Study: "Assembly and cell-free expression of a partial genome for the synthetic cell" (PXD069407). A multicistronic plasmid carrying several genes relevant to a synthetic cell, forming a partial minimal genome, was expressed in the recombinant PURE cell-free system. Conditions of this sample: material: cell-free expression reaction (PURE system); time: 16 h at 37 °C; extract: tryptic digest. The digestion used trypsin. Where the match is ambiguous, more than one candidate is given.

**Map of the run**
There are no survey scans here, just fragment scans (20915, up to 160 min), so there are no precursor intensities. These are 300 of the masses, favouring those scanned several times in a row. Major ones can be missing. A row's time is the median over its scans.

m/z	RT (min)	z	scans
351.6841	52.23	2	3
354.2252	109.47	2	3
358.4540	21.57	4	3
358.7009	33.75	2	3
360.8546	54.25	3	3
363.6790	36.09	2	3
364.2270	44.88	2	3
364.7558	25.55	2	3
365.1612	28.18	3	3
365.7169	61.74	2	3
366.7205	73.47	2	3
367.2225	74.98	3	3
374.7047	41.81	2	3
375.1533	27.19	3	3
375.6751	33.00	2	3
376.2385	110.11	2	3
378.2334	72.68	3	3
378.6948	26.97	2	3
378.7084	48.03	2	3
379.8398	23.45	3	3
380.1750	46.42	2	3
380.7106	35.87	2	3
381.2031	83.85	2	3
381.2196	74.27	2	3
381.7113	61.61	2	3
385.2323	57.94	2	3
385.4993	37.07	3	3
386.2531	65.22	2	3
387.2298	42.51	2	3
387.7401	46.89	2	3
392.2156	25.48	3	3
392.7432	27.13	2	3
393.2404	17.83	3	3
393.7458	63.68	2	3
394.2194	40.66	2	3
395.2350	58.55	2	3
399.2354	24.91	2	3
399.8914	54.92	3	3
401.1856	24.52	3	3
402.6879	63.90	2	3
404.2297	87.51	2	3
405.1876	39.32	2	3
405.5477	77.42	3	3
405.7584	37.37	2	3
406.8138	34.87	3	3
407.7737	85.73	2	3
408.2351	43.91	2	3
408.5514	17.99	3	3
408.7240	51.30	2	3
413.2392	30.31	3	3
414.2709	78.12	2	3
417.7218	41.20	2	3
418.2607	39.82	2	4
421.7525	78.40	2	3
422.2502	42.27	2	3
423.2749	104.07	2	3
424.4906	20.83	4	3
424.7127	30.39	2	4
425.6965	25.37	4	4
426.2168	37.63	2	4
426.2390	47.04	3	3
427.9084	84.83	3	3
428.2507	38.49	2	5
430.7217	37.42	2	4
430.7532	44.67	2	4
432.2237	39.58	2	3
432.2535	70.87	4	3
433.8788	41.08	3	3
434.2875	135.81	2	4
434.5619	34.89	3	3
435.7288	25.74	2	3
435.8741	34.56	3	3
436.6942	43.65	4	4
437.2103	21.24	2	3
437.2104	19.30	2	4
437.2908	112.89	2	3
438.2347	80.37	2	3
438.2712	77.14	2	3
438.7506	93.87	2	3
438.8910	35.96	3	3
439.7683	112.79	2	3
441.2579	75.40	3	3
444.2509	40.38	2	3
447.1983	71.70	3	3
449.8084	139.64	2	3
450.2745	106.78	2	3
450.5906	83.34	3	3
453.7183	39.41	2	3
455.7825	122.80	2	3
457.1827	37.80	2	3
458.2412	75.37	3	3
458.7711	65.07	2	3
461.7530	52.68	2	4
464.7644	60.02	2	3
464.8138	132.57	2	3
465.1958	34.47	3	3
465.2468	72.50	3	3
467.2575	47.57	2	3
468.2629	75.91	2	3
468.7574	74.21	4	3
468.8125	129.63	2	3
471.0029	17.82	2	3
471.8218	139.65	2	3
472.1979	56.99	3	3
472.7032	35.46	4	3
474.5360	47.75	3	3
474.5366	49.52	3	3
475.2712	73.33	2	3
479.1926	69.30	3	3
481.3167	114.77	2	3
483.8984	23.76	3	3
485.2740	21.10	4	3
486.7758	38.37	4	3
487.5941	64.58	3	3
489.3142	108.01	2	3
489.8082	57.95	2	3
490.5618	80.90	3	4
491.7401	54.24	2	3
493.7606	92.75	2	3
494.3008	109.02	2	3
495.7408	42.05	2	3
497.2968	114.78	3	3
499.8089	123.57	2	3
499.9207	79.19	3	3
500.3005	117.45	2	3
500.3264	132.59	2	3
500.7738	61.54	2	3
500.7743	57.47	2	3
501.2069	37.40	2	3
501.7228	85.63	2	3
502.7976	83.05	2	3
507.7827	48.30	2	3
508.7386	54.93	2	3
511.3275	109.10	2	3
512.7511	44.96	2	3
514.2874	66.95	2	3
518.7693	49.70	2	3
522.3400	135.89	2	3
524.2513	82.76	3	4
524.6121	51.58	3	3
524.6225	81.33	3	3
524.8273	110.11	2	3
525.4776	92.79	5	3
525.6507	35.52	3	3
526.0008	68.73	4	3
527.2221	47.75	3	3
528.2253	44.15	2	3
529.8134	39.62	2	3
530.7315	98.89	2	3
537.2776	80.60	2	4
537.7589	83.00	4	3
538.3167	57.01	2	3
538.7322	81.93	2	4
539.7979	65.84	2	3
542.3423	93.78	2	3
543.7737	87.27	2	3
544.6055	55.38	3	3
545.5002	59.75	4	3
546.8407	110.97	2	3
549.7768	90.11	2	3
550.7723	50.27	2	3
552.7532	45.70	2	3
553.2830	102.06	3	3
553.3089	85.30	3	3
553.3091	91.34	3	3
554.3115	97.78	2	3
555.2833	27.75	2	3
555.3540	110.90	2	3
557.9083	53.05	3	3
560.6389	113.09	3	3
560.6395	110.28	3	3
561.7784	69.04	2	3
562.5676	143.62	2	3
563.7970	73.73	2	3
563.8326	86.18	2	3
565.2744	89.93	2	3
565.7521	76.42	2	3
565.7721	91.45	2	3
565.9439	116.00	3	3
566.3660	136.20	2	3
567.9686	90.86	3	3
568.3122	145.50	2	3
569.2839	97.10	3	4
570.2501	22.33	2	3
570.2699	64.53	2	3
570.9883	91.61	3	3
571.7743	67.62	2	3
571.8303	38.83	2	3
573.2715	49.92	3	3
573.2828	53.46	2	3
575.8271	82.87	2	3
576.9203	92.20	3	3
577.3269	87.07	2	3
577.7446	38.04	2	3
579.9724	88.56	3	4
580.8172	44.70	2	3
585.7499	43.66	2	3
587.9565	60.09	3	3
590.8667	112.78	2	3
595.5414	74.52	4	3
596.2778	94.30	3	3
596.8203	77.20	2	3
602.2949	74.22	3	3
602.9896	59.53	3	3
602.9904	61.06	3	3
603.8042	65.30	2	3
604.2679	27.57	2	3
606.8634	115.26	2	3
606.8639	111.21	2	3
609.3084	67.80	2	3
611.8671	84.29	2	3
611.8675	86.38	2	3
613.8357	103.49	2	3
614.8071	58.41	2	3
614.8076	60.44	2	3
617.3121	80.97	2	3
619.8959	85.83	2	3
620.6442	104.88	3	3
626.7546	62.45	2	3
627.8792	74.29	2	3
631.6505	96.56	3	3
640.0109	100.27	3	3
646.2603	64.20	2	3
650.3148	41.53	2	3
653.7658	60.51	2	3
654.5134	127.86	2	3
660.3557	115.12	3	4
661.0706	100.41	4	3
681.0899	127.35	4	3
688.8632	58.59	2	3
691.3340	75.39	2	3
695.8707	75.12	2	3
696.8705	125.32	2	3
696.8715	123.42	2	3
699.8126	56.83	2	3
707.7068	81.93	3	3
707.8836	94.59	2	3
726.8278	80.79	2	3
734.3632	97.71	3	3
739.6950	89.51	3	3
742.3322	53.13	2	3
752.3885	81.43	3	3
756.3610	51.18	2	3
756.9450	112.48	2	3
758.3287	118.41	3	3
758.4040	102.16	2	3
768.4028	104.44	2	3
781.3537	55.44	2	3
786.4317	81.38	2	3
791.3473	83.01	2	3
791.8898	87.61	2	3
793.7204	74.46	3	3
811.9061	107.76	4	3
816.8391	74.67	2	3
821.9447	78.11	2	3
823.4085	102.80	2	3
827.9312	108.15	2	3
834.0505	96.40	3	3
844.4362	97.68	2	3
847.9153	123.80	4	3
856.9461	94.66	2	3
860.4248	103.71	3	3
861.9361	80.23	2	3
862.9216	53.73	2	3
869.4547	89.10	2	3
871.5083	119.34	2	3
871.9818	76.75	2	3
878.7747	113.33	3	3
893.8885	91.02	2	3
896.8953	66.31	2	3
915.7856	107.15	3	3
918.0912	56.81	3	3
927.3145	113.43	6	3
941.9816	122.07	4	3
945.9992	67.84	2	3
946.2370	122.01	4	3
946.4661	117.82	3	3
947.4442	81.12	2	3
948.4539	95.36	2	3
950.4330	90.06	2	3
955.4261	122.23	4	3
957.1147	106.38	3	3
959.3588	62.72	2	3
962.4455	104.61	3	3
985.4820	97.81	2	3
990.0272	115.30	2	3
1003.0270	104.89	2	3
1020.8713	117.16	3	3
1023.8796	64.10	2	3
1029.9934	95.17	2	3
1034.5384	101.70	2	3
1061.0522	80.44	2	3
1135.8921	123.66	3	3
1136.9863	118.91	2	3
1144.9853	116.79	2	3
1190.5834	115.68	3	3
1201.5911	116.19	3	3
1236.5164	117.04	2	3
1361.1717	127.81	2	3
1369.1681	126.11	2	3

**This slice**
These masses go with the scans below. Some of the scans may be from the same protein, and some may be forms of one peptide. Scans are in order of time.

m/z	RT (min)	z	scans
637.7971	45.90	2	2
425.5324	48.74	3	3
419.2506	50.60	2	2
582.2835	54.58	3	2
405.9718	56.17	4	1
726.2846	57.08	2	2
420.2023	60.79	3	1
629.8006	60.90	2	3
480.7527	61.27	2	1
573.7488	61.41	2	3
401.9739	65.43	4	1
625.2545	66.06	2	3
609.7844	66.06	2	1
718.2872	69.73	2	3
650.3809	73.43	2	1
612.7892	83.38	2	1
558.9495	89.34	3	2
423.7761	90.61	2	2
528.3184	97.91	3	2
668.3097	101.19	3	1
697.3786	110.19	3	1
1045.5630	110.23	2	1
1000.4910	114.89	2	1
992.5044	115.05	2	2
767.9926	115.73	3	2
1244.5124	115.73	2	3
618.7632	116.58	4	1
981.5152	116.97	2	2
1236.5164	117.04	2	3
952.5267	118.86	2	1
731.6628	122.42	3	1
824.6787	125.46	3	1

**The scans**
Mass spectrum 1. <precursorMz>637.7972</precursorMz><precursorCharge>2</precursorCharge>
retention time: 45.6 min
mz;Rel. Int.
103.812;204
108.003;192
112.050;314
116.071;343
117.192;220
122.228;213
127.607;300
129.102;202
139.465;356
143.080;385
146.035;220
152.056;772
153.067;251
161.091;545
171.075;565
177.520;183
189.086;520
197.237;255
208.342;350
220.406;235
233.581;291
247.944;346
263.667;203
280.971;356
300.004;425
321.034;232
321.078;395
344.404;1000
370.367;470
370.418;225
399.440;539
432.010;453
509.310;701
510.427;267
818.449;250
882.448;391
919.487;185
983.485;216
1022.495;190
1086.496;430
Candidate: STCTGVEM[Oxidation]FRK
P(correct): 90%
Alternative assignments: none close
Protein: Elongation factor Tu 1 (tufA, P0CE47, Escherichia coli)
Annotation:
882.448: y7
983.485: y8
1086.496: y9
189.086: b2
129.102: y1-H2O
818.449: y7-CH4SO
171.075: b2-H2O
161.091: a2

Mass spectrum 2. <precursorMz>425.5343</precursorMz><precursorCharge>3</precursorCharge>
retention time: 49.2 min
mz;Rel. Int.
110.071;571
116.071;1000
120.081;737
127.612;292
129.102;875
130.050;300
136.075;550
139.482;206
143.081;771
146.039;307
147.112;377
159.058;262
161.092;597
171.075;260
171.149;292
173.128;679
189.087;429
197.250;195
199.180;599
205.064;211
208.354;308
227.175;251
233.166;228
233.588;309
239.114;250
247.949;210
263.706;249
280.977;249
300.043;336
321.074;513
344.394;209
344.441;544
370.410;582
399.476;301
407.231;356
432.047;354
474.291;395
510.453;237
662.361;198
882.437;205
Candidate: STCTGVEM[Oxidation]FRK
P(correct): 90%
Alternative assignments: none close
Protein: Elongation factor Tu 1 (tufA, P0CE47, Escherichia coli)
Annotation:
147.112: y1
882.437: y7
189.087: b2
129.102: y1-H2O
662.361: y5-CH4SO
171.075: b2-H2O
161.092: a2
120.081: immonium F

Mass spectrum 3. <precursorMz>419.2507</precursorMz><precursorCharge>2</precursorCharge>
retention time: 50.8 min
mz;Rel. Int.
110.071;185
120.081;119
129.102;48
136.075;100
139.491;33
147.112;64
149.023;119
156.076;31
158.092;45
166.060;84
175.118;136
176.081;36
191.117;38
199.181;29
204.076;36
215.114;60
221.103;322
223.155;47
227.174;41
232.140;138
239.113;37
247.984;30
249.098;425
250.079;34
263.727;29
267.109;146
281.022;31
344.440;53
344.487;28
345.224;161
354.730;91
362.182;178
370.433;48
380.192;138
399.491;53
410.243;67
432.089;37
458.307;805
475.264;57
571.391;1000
Candidate: EHILLGR
P(correct): 99%
Alternative assignments: none close
Protein: Elongation factor Tu 1 (tufA, P0CE47, Escherichia coli)
Annotation:
175.118: y1
232.140: y2
345.224: y3
458.307: y4
571.391: y5
354.730: y6++
267.109: b2
380.192: b3
158.092: y1-NH3
215.114: y2-NH3
249.098: b2-H2O
362.182: b3-H2O
475.264: b4-H2O
239.113: a2
410.243: p-H2O++
199.181: internal IL-CO
227.174: internal IL
110.071: immonium H

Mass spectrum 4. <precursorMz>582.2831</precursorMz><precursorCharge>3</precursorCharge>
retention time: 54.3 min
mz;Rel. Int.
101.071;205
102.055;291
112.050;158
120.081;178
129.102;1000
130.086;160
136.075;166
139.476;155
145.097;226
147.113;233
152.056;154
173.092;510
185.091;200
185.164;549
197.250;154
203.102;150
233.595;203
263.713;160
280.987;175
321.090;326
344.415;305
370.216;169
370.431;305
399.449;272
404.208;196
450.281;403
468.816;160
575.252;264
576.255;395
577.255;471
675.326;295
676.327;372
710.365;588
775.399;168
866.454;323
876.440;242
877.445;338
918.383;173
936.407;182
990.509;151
Candidate: ETQKSTCTGVEMFRK
P(correct): 90%
Alternative assignments: none close
Protein: Elongation factor Tu 1 (tufA, P0CE47, Escherichia coli)
Annotation:
147.113: y1
450.281: y3
710.365: y5
866.454: y7
675.326: b6
936.407: b9
129.102: y1-H2O
130.086: y1-NH3
102.055: a1
203.102: a2
101.071: immonium Q
120.081: immonium F

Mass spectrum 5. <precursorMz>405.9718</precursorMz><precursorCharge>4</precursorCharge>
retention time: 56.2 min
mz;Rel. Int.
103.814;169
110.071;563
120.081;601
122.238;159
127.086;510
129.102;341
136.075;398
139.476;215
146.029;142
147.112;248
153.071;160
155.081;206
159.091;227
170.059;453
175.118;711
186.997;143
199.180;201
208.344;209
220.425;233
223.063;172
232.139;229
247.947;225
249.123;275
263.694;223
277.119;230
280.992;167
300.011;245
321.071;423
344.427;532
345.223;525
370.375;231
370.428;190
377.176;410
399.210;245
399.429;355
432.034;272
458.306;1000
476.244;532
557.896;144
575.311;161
Relative to scan 3, the neutral mass is about 783.37 Da heavier. The peaks in common include scan 3's y1, y2, y3 and y4.
Candidate: GPM[Oxidation]PQTREHILLGR
P(correct): 65%
Alternative assignments: GPMPQTREH[Oxidation]ILLGR [10%]; GPMP[Oxidation]QTREHILLGR [5%]
Too few site-determining ions to place the modification firmly.
Protein: Elongation factor Tu 1 (tufA, P0CE47, Escherichia coli), if the peptide is right
Annotation (best match):
175.118: y1
232.139: y2
345.223: y3
458.306: y4
155.081: b2
127.086: a2
110.071: immonium H

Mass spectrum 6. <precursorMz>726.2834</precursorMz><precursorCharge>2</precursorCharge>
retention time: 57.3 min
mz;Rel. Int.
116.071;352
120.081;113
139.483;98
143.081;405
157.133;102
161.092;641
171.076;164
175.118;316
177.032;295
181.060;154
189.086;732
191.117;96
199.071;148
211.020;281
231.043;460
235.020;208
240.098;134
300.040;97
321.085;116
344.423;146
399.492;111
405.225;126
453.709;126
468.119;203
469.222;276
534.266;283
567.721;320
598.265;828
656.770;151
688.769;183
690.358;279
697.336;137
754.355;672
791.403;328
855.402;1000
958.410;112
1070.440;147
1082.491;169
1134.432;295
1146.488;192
Candidate: STC[Glutathione]TGVEM[Oxidation]FR
P(correct): 90%
Alternative assignments: none close
Protein: Elongation factor Tu 1 (tufA, P0CE47, Escherichia coli)
Annotation:
175.118: y1
469.222: y3
598.265: y4
697.336: y5
754.355: y6
855.402: y7
189.086: b2
405.225: y3-CH4SO
534.266: y4-CH4SO
690.358: y6-CH4SO
791.403: y7-CH4SO
171.076: b2-H2O
161.092: a2
120.081: immonium F

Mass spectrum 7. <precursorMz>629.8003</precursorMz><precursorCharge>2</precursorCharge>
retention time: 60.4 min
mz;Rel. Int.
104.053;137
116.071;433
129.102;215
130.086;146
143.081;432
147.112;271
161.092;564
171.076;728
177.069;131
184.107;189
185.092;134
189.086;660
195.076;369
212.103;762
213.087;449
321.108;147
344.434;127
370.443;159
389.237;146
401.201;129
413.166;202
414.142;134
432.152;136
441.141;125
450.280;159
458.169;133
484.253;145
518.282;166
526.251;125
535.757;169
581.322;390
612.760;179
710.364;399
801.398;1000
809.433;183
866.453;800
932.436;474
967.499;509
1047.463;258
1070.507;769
Compared with scan 1, the neutral mass is about 15.99 Da lighter. Shared peaks include scan 1's b2. Shifted by that mass: scan 1's y7 to 866.453, y8 to 967.499, y9 to 1070.507.
Candidate: STCTGVEMFRK
P(correct): 99%
Alternative assignments: none close
Protein: Elongation factor Tu 1 (tufA, P0CE47, Escherichia coli)
Annotation:
147.112: y1
450.280: y3
581.322: y4
710.364: y5
809.433: y6
866.453: y7
967.499: y8
484.253: y8++
1070.507: y9
535.757: y9++
189.086: b2
129.102: y1-H2O
130.086: y1-NH3
171.076: b2-H2O
432.152: b5-H2O
161.092: a2
104.053: immonium M
Probably mixed in: NPDMPADELEK (2+, m/z 629.78): b2 212.103, y3 389.237, b4 458.169, y4 518.282, y7 801.398, y8 932.436, y9 1047.463

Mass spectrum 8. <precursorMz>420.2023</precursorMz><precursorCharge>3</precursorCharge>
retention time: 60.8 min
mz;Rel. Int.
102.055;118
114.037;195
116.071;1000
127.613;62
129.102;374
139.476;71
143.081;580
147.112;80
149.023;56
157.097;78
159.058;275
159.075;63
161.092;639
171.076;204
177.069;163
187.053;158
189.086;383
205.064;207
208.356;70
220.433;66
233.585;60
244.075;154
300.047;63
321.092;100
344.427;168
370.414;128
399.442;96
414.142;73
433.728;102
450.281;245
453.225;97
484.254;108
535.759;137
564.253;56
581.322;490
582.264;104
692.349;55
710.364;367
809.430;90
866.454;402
The same neutral mass as scan 7, in a different charge state and at about the same time. The peaks in common include scan 7's y1, y3, y4, y5, y6, y7, y8++ and y9++.
Candidate: STCTGVEMFRK
P(correct): 99%
Alternative assignments: none close
Protein: Elongation factor Tu 1 (tufA, P0CE47, Escherichia coli)
Annotation:
147.112: y1
450.281: y3
581.322: y4
710.364: y5
809.430: y6
866.454: y7
433.728: y7++
484.254: y8++
535.759: y9++
189.086: b2
129.102: y1-H2O
692.349: y5-H2O
171.076: b2-H2O
161.092: a2
157.097: internal GV
159.075: internal TG
177.069: internal TC-CO
187.053: internal TC-H2O
205.064: internal TC
102.055: immonium E

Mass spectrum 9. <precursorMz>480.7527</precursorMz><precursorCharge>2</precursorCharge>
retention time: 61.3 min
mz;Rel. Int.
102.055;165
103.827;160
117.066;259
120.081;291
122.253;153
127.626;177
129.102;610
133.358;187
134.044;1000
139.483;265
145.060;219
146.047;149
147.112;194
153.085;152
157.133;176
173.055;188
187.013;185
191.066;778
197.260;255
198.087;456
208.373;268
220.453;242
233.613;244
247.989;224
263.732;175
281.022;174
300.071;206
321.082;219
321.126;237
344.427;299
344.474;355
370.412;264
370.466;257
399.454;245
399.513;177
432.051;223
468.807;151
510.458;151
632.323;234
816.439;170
Candidate: GSALKALEGD
P(correct): 65%
Alternative assignments: none close
Protein: Elongation factor Tu 1 (tufA, P0CE47, Escherichia coli), if the peptide is right
Annotation:
134.044: y1
191.066: y2
632.323: y6
816.439: y8
145.060: b2
173.055: y2-H2O
198.087: b3-H2O
117.066: a2
102.055: immonium E

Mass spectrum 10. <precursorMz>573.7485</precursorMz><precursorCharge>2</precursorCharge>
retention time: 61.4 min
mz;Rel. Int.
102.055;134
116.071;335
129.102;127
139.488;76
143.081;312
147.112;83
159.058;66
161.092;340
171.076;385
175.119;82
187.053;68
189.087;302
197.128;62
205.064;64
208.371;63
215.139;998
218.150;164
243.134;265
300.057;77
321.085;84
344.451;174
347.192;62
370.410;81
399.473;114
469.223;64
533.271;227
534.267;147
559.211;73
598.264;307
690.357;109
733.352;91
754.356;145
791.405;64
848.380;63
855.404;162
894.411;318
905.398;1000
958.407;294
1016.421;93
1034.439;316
Against scan 1, this peptide measures about 128.10 Da lighter. The peaks in common include scan 1's b2. Shifted by that mass: that scan's y7 to 754.356 (y6 here), y8 to 855.404 (y7 here), y9 to 958.407 (y8 here).
Candidate: STCTGVEM[Oxidation]FR
P(correct): 99%
Alternative assignments: none close
Protein: Elongation factor Tu 1 (tufA, P0CE47, Escherichia coli)
Annotation:
175.119: y1
469.223: y3
598.264: y4
754.356: y6
855.404: y7
958.407: y8
189.087: b2
534.267: y4-CH4SO
690.357: y6-CH4SO
791.405: y7-CH4SO
894.411: y8-CH4SO
171.076: b2-H2O
161.092: a2
102.055: immonium E

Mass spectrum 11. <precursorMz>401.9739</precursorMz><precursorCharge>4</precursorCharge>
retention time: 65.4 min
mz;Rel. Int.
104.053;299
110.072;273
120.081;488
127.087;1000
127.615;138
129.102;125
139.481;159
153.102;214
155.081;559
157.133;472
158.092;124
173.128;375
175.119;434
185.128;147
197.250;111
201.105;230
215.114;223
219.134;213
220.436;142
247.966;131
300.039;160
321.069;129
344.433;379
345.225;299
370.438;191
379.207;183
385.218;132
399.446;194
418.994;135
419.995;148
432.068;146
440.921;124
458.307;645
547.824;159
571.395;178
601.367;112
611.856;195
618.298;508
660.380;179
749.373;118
Relative to scan 3, this peptide measures about 767.38 Da heavier. The peaks in common include scan 3's y1, y3, y4 and y5.
Candidate: GPMPQTREHILLGR
P(correct): 99%
Alternative assignments: none close
Protein: Elongation factor Tu 1 (tufA, P0CE47, Escherichia coli)
Annotation:
175.119: y1
345.225: y3
458.307: y4
571.395: y5
547.824: y9++
611.856: y10++
660.380: y11++
155.081: b2
158.092: y1-NH3
215.114: y2-NH3
127.087: a2
749.373: internal PQTREH
104.053: immonium M
110.072: immonium H

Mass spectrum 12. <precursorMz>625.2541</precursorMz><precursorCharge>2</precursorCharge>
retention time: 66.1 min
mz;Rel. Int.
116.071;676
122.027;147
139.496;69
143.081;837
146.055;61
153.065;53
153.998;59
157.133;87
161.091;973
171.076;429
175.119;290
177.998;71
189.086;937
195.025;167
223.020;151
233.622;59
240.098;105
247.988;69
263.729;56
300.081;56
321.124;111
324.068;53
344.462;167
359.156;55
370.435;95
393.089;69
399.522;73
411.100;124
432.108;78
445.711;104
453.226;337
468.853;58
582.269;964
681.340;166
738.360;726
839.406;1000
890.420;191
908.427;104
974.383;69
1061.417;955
Against scan 10, this peptide measures about 103.01 Da heavier. Recurring here: scan 10's b2 and y1. Moved by the same mass: that scan's y8 to 1061.417.
Candidate: STC[Cysteinyl]TGVEMFR
P(correct): 90%
Alternative assignments: none close
Protein: Elongation factor Tu 1 (tufA, P0CE47, Escherichia coli)
Annotation:
175.119: y1
453.226: y3
582.269: y4
681.340: y5
738.360: y6
839.406: y7
1061.417: y8
189.086: b2
411.100: b3
171.076: b2-H2O
393.089: b3-H2O
161.091: a2
324.068: internal TC[Cysteinyl]

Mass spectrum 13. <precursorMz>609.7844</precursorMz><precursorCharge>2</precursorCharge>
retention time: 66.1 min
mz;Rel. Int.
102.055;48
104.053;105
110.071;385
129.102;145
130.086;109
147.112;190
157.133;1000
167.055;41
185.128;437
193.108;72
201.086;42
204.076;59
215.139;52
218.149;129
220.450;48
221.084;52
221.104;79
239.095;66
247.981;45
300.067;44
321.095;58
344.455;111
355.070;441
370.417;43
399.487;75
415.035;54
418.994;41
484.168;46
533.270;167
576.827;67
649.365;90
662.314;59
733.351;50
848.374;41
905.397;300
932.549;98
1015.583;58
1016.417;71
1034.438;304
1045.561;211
Candidate: ALEGDAEWEAK
P(correct): 99%
Alternative assignments: none close
Protein: Elongation factor Tu 1 (tufA, P0CE47, Escherichia coli)
Annotation:
147.112: y1
218.149: y2
533.270: y4
662.314: y5
733.351: y6
848.374: y7
905.397: y8
1034.438: y9
185.128: b2
129.102: y1-H2O
130.086: y1-NH3
157.133: a2
201.086: internal AE
102.055: immonium E

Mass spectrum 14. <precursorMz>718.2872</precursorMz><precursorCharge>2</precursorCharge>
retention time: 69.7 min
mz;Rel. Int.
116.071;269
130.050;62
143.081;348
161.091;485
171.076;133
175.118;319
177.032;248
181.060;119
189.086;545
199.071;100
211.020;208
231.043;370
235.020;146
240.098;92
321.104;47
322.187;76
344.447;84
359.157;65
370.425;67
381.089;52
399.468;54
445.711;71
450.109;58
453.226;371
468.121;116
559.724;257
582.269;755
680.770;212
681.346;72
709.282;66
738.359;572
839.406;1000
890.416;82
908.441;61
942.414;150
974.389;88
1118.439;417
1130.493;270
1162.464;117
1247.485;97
Relative to scan 6, this peptide measures about 15.99 Da lighter. Recurring here: that scan's b2 and y1. Shifted by that mass: that scan's y3 to 453.226, y4 to 582.269, y6 to 738.359, y7 to 839.406.
Candidate: STC[Glutathione]TGVEMFR
P(correct): 90%
Alternative assignments: none close
Protein: Elongation factor Tu 1 (tufA, P0CE47, Escherichia coli)
Annotation:
175.118: y1
322.187: y2
453.226: y3
582.269: y4
738.359: y6
839.406: y7
1247.485: y8
189.086: b2
171.076: b2-H2O
161.091: a2
709.282: p-H2O++

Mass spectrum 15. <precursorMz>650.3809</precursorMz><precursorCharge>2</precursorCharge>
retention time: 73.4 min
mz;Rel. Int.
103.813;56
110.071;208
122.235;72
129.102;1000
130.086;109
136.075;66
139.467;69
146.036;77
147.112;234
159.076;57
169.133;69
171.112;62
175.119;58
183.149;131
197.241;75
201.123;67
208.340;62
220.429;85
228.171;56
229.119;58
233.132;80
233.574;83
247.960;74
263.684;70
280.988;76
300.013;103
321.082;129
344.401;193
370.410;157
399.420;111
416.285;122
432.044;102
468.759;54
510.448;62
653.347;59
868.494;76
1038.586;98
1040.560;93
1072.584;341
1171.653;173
Candidate: KVGEEVEIVGIK
P(correct): 90%
Alternative assignments: none close
Protein: Elongation factor Tu 1 (tufA, P0CE47, Escherichia coli)
Annotation:
147.112: y1
416.285: y4
1072.584: y10
1171.653: y11
228.171: b2
1040.560: b10
129.102: y1-H2O
130.086: y1-NH3

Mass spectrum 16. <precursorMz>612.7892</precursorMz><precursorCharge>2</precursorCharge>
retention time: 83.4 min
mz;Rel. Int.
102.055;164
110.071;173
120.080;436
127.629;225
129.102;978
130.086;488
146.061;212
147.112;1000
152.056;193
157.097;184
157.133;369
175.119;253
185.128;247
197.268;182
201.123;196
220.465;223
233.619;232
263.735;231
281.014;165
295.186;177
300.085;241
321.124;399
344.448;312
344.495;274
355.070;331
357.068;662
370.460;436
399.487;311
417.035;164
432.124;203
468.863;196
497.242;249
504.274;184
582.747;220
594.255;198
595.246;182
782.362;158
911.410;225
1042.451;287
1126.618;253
Candidate: no confident match

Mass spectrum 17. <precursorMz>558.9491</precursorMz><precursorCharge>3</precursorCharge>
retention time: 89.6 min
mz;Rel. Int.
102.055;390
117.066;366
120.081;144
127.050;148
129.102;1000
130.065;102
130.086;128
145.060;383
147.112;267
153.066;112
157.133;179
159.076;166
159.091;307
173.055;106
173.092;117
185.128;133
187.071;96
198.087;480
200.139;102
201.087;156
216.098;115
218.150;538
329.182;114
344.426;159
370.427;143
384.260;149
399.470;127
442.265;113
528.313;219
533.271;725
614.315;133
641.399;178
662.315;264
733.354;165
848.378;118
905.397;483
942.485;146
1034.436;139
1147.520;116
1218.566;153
Against scan 13, the neutral mass is about 456.27 Da heavier. The peaks in common include scan 13's y1, y2, y4, y5, y6, y7, y8 and y9. Moved by the same mass: that scan's b2 to 641.399 (b7 here).
Candidate: GSALKALEGDAEWEAK
P(correct): 99%
Alternative assignments: none close
Protein: Elongation factor Tu 1 (tufA, P0CE47, Escherichia coli)
Annotation:
147.112: y1
218.150: y2
533.271: y4
662.315: y5
733.354: y6
848.378: y7
905.397: y8
1034.436: y9
1147.520: y10
1218.566: y11
145.060: b2
216.098: b3
329.182: b4
528.313: b6
641.399: b7
942.485: b10
129.102: y1-H2O
130.086: y1-NH3
200.139: y2-H2O
127.050: b2-H2O
198.087: b3-H2O
117.066: a2
157.133: internal AL-CO
159.076: internal SA
173.055: internal GD
173.092: internal AE-CO
185.128: internal AL
187.071: internal EG
201.087: internal AE
384.260: internal ALKA
442.265: internal KALE
102.055: immonium E
159.091: immonium W

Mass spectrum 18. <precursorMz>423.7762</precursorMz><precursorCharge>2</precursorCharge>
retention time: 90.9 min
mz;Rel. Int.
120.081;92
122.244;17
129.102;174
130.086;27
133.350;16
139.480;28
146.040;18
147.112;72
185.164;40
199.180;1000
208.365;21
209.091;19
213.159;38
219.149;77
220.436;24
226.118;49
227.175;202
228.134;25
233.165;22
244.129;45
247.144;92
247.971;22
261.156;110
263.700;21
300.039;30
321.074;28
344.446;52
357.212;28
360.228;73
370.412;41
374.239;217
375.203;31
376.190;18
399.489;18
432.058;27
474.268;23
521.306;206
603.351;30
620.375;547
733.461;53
Candidate: IIVFLNK
P(correct): 99%
Alternative assignments: none close
Protein: Elongation factor Tu 1 (tufA, P0CE47, Escherichia coli) (or a close relative)
Annotation:
147.112: y1
261.156: y2
374.239: y3
521.306: y4
620.375: y5
733.461: y6
227.175: b2
129.102: y1-H2O
130.086: y1-NH3
244.129: y2-NH3
357.212: y3-NH3
603.351: y5-NH3
199.180: a2
185.164: internal IV-CO
213.159: internal IV
219.149: internal VF-CO
228.134: internal LN
247.144: internal VF
360.228: internal IVF
375.203: internal FLN
474.268: internal VFLN
120.081: immonium F

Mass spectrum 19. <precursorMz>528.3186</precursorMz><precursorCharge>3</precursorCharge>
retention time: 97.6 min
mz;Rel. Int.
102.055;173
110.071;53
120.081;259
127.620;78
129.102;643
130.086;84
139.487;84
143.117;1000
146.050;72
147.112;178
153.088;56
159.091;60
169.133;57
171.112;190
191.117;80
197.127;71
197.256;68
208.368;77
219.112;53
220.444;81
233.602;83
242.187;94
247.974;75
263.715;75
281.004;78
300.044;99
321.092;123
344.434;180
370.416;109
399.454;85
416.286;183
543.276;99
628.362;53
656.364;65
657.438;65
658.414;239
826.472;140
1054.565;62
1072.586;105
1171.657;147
Compared with scan 15, this peptide measures about 283.19 Da heavier. Recurring here: scan 15's y1, y4, y10 and y11.
Candidate: GIIKVGEEVEIVGIK
P(correct): 99%
Alternative assignments: none close
Protein: Elongation factor Tu 1 (tufA, P0CE47, Escherichia coli)
Annotation:
147.112: y1
416.286: y4
658.414: y6
1072.586: y10
1171.657: y11
171.112: b2
826.472: b8
1054.565: b10
129.102: y1-H2O
130.086: y1-NH3
242.187: y2-H2O
143.117: a2
102.055: immonium E

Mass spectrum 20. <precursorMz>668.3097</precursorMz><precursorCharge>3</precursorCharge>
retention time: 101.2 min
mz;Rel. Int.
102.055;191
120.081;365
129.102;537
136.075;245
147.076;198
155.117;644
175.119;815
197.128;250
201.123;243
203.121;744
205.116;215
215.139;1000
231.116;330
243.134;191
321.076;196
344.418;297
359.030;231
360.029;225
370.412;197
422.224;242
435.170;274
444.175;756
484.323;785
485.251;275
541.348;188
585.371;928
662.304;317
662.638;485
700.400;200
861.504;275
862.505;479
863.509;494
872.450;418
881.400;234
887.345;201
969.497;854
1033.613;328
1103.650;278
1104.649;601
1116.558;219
Candidate: ELLSQYDFPGDDTPIVR with a potassium ion in place of a proton (+37.956 Da) (unlocalised)
P(correct): 90%
Alternative assignments: none close
Protein: Elongation factor Tu 1 (tufA, P0CE47, Escherichia coli)
Annotation:
175.119: y1
484.323: y4
585.371: y5
700.400: y6
872.450: y8
969.497: y9
485.251: y9++
1116.558: y10
243.134: b2
887.345: b7
102.055: a1
215.139: a2
662.304: p-H2O+++
662.638: p-NH3+++
201.123: internal LS
120.081: immonium F
136.075: immonium Y

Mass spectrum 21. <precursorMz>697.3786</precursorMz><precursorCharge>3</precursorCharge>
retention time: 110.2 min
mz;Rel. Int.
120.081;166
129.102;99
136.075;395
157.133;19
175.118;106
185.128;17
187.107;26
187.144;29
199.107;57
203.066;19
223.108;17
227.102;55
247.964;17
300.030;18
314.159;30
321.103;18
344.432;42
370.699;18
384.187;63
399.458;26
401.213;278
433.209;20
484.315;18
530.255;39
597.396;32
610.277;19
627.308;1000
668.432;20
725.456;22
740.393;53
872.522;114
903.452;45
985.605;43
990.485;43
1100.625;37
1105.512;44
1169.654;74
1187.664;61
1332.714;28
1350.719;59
Candidate: KILELAGFLDSYIPEPER
P(correct): 99%
Alternative assignments: none close
Protein: Elongation factor Tu 1 (tufA, P0CE47, Escherichia coli)
Annotation:
175.118: y1
401.213: y3
530.255: y4
627.308: y5
314.159: y5++
740.393: y6
370.699: y6++
903.452: y7
990.485: y8
1105.512: y9
484.315: b4
597.396: b5
668.432: b6
725.456: b7
872.522: b8
985.605: b9
1100.625: b10
1187.664: b11
1350.719: b12
384.187: y3-NH3
610.277: y5-NH3
1169.654: b11-H2O
1332.714: b12-H2O
157.133: internal LA-CO
185.128: internal LA
199.107: internal PE-CO
203.066: internal DS
227.102: internal PE
433.209: internal GFLD
120.081: immonium F
136.075: immonium Y

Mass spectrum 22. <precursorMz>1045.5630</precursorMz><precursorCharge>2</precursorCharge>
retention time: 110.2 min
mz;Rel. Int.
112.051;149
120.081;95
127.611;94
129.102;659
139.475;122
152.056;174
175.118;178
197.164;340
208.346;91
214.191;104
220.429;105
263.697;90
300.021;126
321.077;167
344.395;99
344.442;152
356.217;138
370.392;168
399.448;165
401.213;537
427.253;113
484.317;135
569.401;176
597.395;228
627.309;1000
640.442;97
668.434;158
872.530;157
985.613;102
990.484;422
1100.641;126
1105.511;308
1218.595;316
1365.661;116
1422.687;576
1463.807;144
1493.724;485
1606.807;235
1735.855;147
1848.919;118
Same neutral mass as scan 21, at another charge and at about the same time. The peaks in common include scan 21's b8, b9, b10, y1, y3, y5, y8 and y9.
Candidate: KILELAGFLDSYIPEPER
P(correct): 99%
Alternative assignments: none close
Protein: Elongation factor Tu 1 (tufA, P0CE47, Escherichia coli)
Annotation:
175.118: y1
401.213: y3
627.309: y5
990.484: y8
1105.511: y9
1218.595: y10
1365.661: y11
1422.687: y12
1493.724: y13
1606.807: y14
1735.855: y15
1848.919: y16
484.317: b4
597.395: b5
668.434: b6
872.530: b8
985.613: b9
1100.641: b10
1463.807: b13
214.191: a2
569.401: a5
640.442: a6
356.217: internal ILE
427.253: internal LELA
120.081: immonium F

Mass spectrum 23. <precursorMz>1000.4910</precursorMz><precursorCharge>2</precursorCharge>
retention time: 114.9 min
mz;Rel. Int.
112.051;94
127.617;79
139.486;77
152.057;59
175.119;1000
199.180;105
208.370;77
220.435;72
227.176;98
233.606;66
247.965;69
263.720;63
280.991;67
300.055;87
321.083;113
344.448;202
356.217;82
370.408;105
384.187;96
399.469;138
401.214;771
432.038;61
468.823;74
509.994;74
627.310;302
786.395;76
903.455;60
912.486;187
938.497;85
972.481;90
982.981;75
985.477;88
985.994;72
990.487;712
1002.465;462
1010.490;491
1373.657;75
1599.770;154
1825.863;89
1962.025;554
Candidate: ILELAGFLDSYIPEPER and a calcium ion in place of two protons (+37.947 Da), position not fixed by the fragments
P(correct): 40%
Alternative assignments: none close
Protein: Elongation factor Tu 1 (tufA, P0CE47, Escherichia coli), if the peptide is right
Annotation:
175.119: y1
401.214: y3
627.310: y5
903.455: y7
990.487: y8
227.176: b2
1010.490: b9
1373.657: b12
1599.770: b14
1825.863: b16
384.187: y3-NH3
972.481: y8-H2O
199.180: a2

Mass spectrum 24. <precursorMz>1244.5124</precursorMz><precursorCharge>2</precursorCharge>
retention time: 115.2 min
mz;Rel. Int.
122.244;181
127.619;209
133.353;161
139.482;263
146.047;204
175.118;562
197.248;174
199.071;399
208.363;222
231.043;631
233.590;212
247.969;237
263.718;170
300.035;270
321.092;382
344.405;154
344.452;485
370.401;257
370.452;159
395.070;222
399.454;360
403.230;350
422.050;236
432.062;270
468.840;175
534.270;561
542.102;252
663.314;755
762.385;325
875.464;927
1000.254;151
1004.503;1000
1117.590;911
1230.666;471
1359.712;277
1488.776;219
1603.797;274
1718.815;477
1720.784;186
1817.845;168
Candidate: C[Glutathione]DM[Oxidation]VDDEELLELVEMEVR
P(correct): 85%
Alternative assignments: none close
Protein: Elongation factor Tu 1 (tufA, P0CE47, Escherichia coli)
Annotation:
175.118: y1
403.230: y3
534.270: y4
663.314: y5
762.385: y6
875.464: y7
1004.503: y8
1117.590: y9
1230.666: y10
1359.712: y11
1488.776: y12
1603.797: y13
1718.815: y14
1000.254: b6

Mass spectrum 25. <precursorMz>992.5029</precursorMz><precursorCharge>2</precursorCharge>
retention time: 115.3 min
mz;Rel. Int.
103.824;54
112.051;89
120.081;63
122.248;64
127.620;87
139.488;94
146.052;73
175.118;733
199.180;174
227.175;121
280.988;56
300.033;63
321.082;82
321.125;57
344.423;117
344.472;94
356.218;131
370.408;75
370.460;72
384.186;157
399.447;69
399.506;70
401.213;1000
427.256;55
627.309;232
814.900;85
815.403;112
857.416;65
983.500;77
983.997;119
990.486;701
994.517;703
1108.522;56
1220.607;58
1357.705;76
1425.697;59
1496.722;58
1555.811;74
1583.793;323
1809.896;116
Candidate: ILELAGFLDSYIPEPER with a sodium ion in place of a proton (+21.982 Da); the site is not settled
P(correct): 40%
Alternative assignments: none close
Protein: Elongation factor Tu 1 (tufA, P0CE47, Escherichia coli), if the peptide is right
Annotation:
175.118: y1
401.213: y3
627.309: y5
990.486: y8
814.900: y14++
227.175: b2
356.218: b3
994.517: b9
1357.705: b12
1583.793: b14
1809.896: b16
384.186: y3-NH3
199.180: a2
983.500: p-H2O++
983.997: p-NH3++
427.256: internal LELA
120.081: immonium F
815.403: y14++ iso1

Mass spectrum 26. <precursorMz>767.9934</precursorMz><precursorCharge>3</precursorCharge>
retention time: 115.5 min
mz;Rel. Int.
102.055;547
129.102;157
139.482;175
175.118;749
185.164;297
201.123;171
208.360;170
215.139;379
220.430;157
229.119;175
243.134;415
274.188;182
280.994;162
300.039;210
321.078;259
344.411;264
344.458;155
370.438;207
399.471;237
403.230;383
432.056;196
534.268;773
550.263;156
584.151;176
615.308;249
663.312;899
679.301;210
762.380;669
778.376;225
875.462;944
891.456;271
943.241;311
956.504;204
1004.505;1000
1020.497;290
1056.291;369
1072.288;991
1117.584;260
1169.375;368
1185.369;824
Relative to scan 24, this peptide measures about 186.05 Da lighter. Recurring here: that scan's y1, y3, y4, y5, y6, y7, y8 and y9.
Candidate: C[Cysteinyl]DM[Oxidation]VDDEELLELVEMEVR
P(correct): 85%
Alternative assignments: none close
Protein: Elongation factor Tu 1 (tufA, P0CE47, Escherichia coli)
Annotation:
175.118: y1
274.188: y2
403.230: y3
534.268: y4
663.312: y5
762.380: y6
875.462: y7
1004.505: y8
1117.584: y9
584.151: b4
943.241: b7
1072.288: b8
1185.369: b9
201.123: internal VE-CO
215.139: internal EL-CO
229.119: internal VE
243.134: internal EL
102.055: immonium E

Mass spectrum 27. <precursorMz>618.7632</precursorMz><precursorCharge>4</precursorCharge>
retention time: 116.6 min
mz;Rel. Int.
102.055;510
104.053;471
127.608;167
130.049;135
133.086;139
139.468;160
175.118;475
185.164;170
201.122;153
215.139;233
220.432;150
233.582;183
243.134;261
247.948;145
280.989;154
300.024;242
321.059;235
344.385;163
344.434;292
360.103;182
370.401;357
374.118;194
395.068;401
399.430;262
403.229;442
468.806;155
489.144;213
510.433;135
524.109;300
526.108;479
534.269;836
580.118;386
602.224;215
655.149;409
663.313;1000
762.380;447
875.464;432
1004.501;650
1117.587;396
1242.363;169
Relative to scan 24, the neutral mass is about 15.99 Da lighter. Shared peaks include that scan's y1, y3, y4, y5, y6, y7, y8 and y9.
Candidate: C[Glutathione]DMVDDEELLELVEMEVR
P(correct): 90%
Alternative assignments: none close
Protein: Elongation factor Tu 1 (tufA, P0CE47, Escherichia coli)
Annotation:
175.118: y1
403.229: y3
534.269: y4
663.313: y5
762.380: y6
875.464: y7
1004.501: y8
1117.587: y9
524.109: b2
655.149: b3
1242.363: b8
215.139: internal EL-CO
243.134: internal EL
360.103: internal DDE
374.118: internal DEE
489.144: internal DDEE
102.055: immonium E
104.053: immonium M

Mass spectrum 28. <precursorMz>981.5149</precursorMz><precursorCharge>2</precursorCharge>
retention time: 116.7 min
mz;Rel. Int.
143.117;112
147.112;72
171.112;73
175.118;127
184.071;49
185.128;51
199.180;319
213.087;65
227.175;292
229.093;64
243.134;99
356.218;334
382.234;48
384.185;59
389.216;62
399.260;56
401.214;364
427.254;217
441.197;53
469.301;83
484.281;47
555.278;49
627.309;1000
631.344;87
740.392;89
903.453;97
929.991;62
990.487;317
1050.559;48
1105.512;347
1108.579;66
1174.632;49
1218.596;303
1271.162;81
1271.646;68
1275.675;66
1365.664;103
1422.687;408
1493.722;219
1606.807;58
Against scan 22, this peptide measures about 128.10 Da lighter. Shared peaks include that scan's y5, y8, y9, y10, y11, y12, y13 and y14. Shifted by that mass: scan 22's b4 to 356.218 (b3 here), b5 to 469.301 (b4 here).
Candidate: ILELAGFLDSYIPEPER
P(correct): 99%
Alternative assignments: none close
Protein: Elongation factor Tu 1 (tufA, P0CE47, Escherichia coli)
Annotation:
175.118: y1
401.214: y3
627.309: y5
740.392: y6
903.453: y7
990.487: y8
1105.512: y9
1218.596: y10
1365.664: y11
1422.687: y12
1493.722: y13
1606.807: y14
227.175: b2
356.218: b3
469.301: b4
384.185: y3-NH3
199.180: a2
185.128: internal LA
243.134: internal LE
389.216: internal LAGF
427.254: internal LELA

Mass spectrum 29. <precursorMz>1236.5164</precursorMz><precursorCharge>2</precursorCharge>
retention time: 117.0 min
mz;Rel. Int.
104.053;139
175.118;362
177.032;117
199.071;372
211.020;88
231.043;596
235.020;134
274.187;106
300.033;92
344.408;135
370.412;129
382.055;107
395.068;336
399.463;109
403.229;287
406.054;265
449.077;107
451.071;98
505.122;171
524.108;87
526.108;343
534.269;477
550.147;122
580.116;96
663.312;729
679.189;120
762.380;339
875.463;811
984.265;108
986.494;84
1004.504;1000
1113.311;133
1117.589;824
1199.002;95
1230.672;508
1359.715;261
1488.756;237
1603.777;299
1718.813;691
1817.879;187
Same neutral mass as scan 27, at another charge and at about the same time. The peaks in common include that scan's y1, y3, y4, y5, y6, y7, y8 and y9.
Candidate: C[Glutathione]DMVDDEELLELVEMEVR
P(correct): 85%
Alternative assignments: none close
Protein: Elongation factor Tu 1 (tufA, P0CE47, Escherichia coli)
Annotation:
175.118: y1
274.187: y2
403.229: y3
534.269: y4
663.312: y5
762.380: y6
875.463: y7
1004.504: y8
1117.589: y9
1230.672: y10
1359.715: y11
1488.756: y12
1603.777: y13
1718.813: y14
1817.879: y15
524.108: b2
984.265: b6
1113.311: b7
986.494: y8-H2O
104.053: immonium M

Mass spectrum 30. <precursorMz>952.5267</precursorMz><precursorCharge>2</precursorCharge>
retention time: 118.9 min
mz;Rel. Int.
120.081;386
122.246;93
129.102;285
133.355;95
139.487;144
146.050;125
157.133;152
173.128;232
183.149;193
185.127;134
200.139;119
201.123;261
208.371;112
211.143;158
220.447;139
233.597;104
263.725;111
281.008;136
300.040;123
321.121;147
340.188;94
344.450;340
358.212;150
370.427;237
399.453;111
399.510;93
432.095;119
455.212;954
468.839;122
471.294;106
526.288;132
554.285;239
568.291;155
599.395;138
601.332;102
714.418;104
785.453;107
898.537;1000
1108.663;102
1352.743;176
Candidate: AIDKPFLLPIEDVFSIS
P(correct): 75%
Alternative assignments: none close
Protein: Elongation factor Tu 1 (tufA, P0CE47, Escherichia coli), if the peptide is right
Annotation:
185.127: b2
785.453: b7
898.537: b8
1108.663: b10
1352.743: b12
201.123: y2-H2O
157.133: a2
340.188: internal PIE
358.212: internal PFL
455.212: internal PIED
471.294: internal PFLL
120.081: immonium F

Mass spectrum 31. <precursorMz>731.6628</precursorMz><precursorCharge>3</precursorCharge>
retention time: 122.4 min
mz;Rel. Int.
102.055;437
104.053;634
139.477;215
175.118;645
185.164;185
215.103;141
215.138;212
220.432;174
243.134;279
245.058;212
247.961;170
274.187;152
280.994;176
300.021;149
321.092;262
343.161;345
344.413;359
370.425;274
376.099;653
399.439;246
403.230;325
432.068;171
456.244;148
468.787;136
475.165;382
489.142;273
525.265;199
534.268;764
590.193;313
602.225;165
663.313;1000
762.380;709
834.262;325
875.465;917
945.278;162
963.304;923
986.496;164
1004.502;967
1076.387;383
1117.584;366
Relative to scan 29, this peptide measures about 279.05 Da lighter. The peaks in common include scan 29's y2, y3, y4, y5, y6, y7, y8 and y9. Moved by the same mass: scan 29's b2 to 245.058, b7 to 834.262.
Candidate: [Delta:H(2)C(2)]-CDMVDDEELLELVEMEVR
P(correct): 85%
Alternative assignments: none close
Protein: Elongation factor Tu 1 (tufA, P0CE47, Escherichia coli)
Annotation:
175.118: y1
274.187: y2
403.230: y3
534.268: y4
663.313: y5
762.380: y6
875.465: y7
1004.502: y8
1117.584: y9
245.058: b2
376.099: b3
475.165: b4
590.193: b5
834.262: b7
963.304: b8
1076.387: b9
986.496: y8-H2O
215.103: internal VD
215.138: internal EL-CO
243.134: internal EL
489.142: internal DDEE
102.055: immonium E
104.053: immonium M

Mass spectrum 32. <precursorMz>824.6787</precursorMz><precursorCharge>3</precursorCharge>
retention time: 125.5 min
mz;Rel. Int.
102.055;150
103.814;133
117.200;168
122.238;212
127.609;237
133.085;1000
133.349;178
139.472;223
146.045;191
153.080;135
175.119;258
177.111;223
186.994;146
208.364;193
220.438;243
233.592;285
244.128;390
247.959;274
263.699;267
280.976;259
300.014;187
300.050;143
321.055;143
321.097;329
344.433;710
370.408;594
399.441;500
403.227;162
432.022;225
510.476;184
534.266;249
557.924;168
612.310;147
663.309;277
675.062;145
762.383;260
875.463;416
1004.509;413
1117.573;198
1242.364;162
Same neutral mass as scan 29, at another charge, but 8 min later. Shared peaks include that scan's y1, y3, y4, y5, y6, y7, y8 and y9.
Candidate: C[Glutathione]DMVDDEELLELVEMEVR
P(correct): 75%
Alternative assignments: none close
Protein: Elongation factor Tu 1 (tufA, P0CE47, Escherichia coli), if the peptide is right
Annotation:
175.119: y1
403.227: y3
534.266: y4
663.309: y5
762.383: y6
875.463: y7
1004.509: y8
1117.573: y9
1242.364: b8
102.055: immonium E

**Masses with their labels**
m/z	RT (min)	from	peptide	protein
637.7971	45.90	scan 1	STCTGVEM[Oxidation]FRK	tufA
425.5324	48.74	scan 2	STCTGVEM[Oxidation]FRK	tufA
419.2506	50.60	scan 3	EHILLGR	tufA
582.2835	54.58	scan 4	ETQKSTCTGVEMFRK	tufA
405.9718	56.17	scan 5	GPM[Oxidation]PQTREHILLGR (uncertain)	tufA, if the peptide is right
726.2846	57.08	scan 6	STC[Glutathione]TGVEM[Oxidation]FR	tufA
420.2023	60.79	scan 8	STCTGVEMFRK	tufA
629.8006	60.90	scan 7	STCTGVEMFRK	tufA
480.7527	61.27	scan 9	GSALKALEGD (uncertain)	tufA, if the peptide is right
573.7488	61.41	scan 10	STCTGVEM[Oxidation]FR	tufA
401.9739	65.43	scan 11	GPMPQTREHILLGR	tufA
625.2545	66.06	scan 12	STC[Cysteinyl]TGVEMFR	tufA
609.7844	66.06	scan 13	ALEGDAEWEAK	tufA
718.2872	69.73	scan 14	STC[Glutathione]TGVEMFR	tufA
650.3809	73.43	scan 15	KVGEEVEIVGIK	tufA
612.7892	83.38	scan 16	no label	-
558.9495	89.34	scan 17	GSALKALEGDAEWEAK	tufA
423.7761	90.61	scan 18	IIVFLNK	tufA (or a close relative)
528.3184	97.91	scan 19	GIIKVGEEVEIVGIK	tufA
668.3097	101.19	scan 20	ELLSQYDFPGDDTPIVR, carrying a potassium ion in place of a proton (+37.956 Da) at an undetermined site	tufA
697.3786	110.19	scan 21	KILELAGFLDSYIPEPER	tufA
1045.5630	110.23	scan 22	KILELAGFLDSYIPEPER	tufA
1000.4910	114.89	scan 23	ILELAGFLDSYIPEPER and a calcium ion in place of two protons (+37.947 Da), position not fixed by the fragments (only a guess)	tufA, if the peptide is right
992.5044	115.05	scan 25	ILELAGFLDSYIPEPER with a sodium ion in place of a proton (+21.982 Da) (unlocalised) (only a guess)	tufA, if the peptide is right
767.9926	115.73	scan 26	C[Cysteinyl]DM[Oxidation]VDDEELLELVEMEVR	tufA
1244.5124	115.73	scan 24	C[Glutathione]DM[Oxidation]VDDEELLELVEMEVR	tufA
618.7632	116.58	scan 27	C[Glutathione]DMVDDEELLELVEMEVR	tufA
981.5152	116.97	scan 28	ILELAGFLDSYIPEPER	tufA
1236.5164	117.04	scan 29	C[Glutathione]DMVDDEELLELVEMEVR	tufA
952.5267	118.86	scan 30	AIDKPFLLPIEDVFSIS (uncertain)	tufA, if the peptide is right
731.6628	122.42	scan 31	[Delta:H(2)C(2)]-CDMVDDEELLELVEMEVR	tufA
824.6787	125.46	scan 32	C[Glutathione]DMVDDEELLELVEMEVR (uncertain)	tufA, if the peptide is right

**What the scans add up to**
- Scans 1, 2, 3, 4, 6, 7, 8, 10, 11, 12, 13, 14, 15, 17, 18, 19, 20, 21, 22, 24, 26, 27, 28, 29 and 31: 14 peptides of Elongation factor Tu 1 (tufA, P0CE47, Escherichia coli). These scans cover residues 111-124, 131-205 and 235-264 of its 394 residues. 1 of the peptides could also come from a close relative. Scans 5, 9, 23, 25, 30 and 32 may belong here too.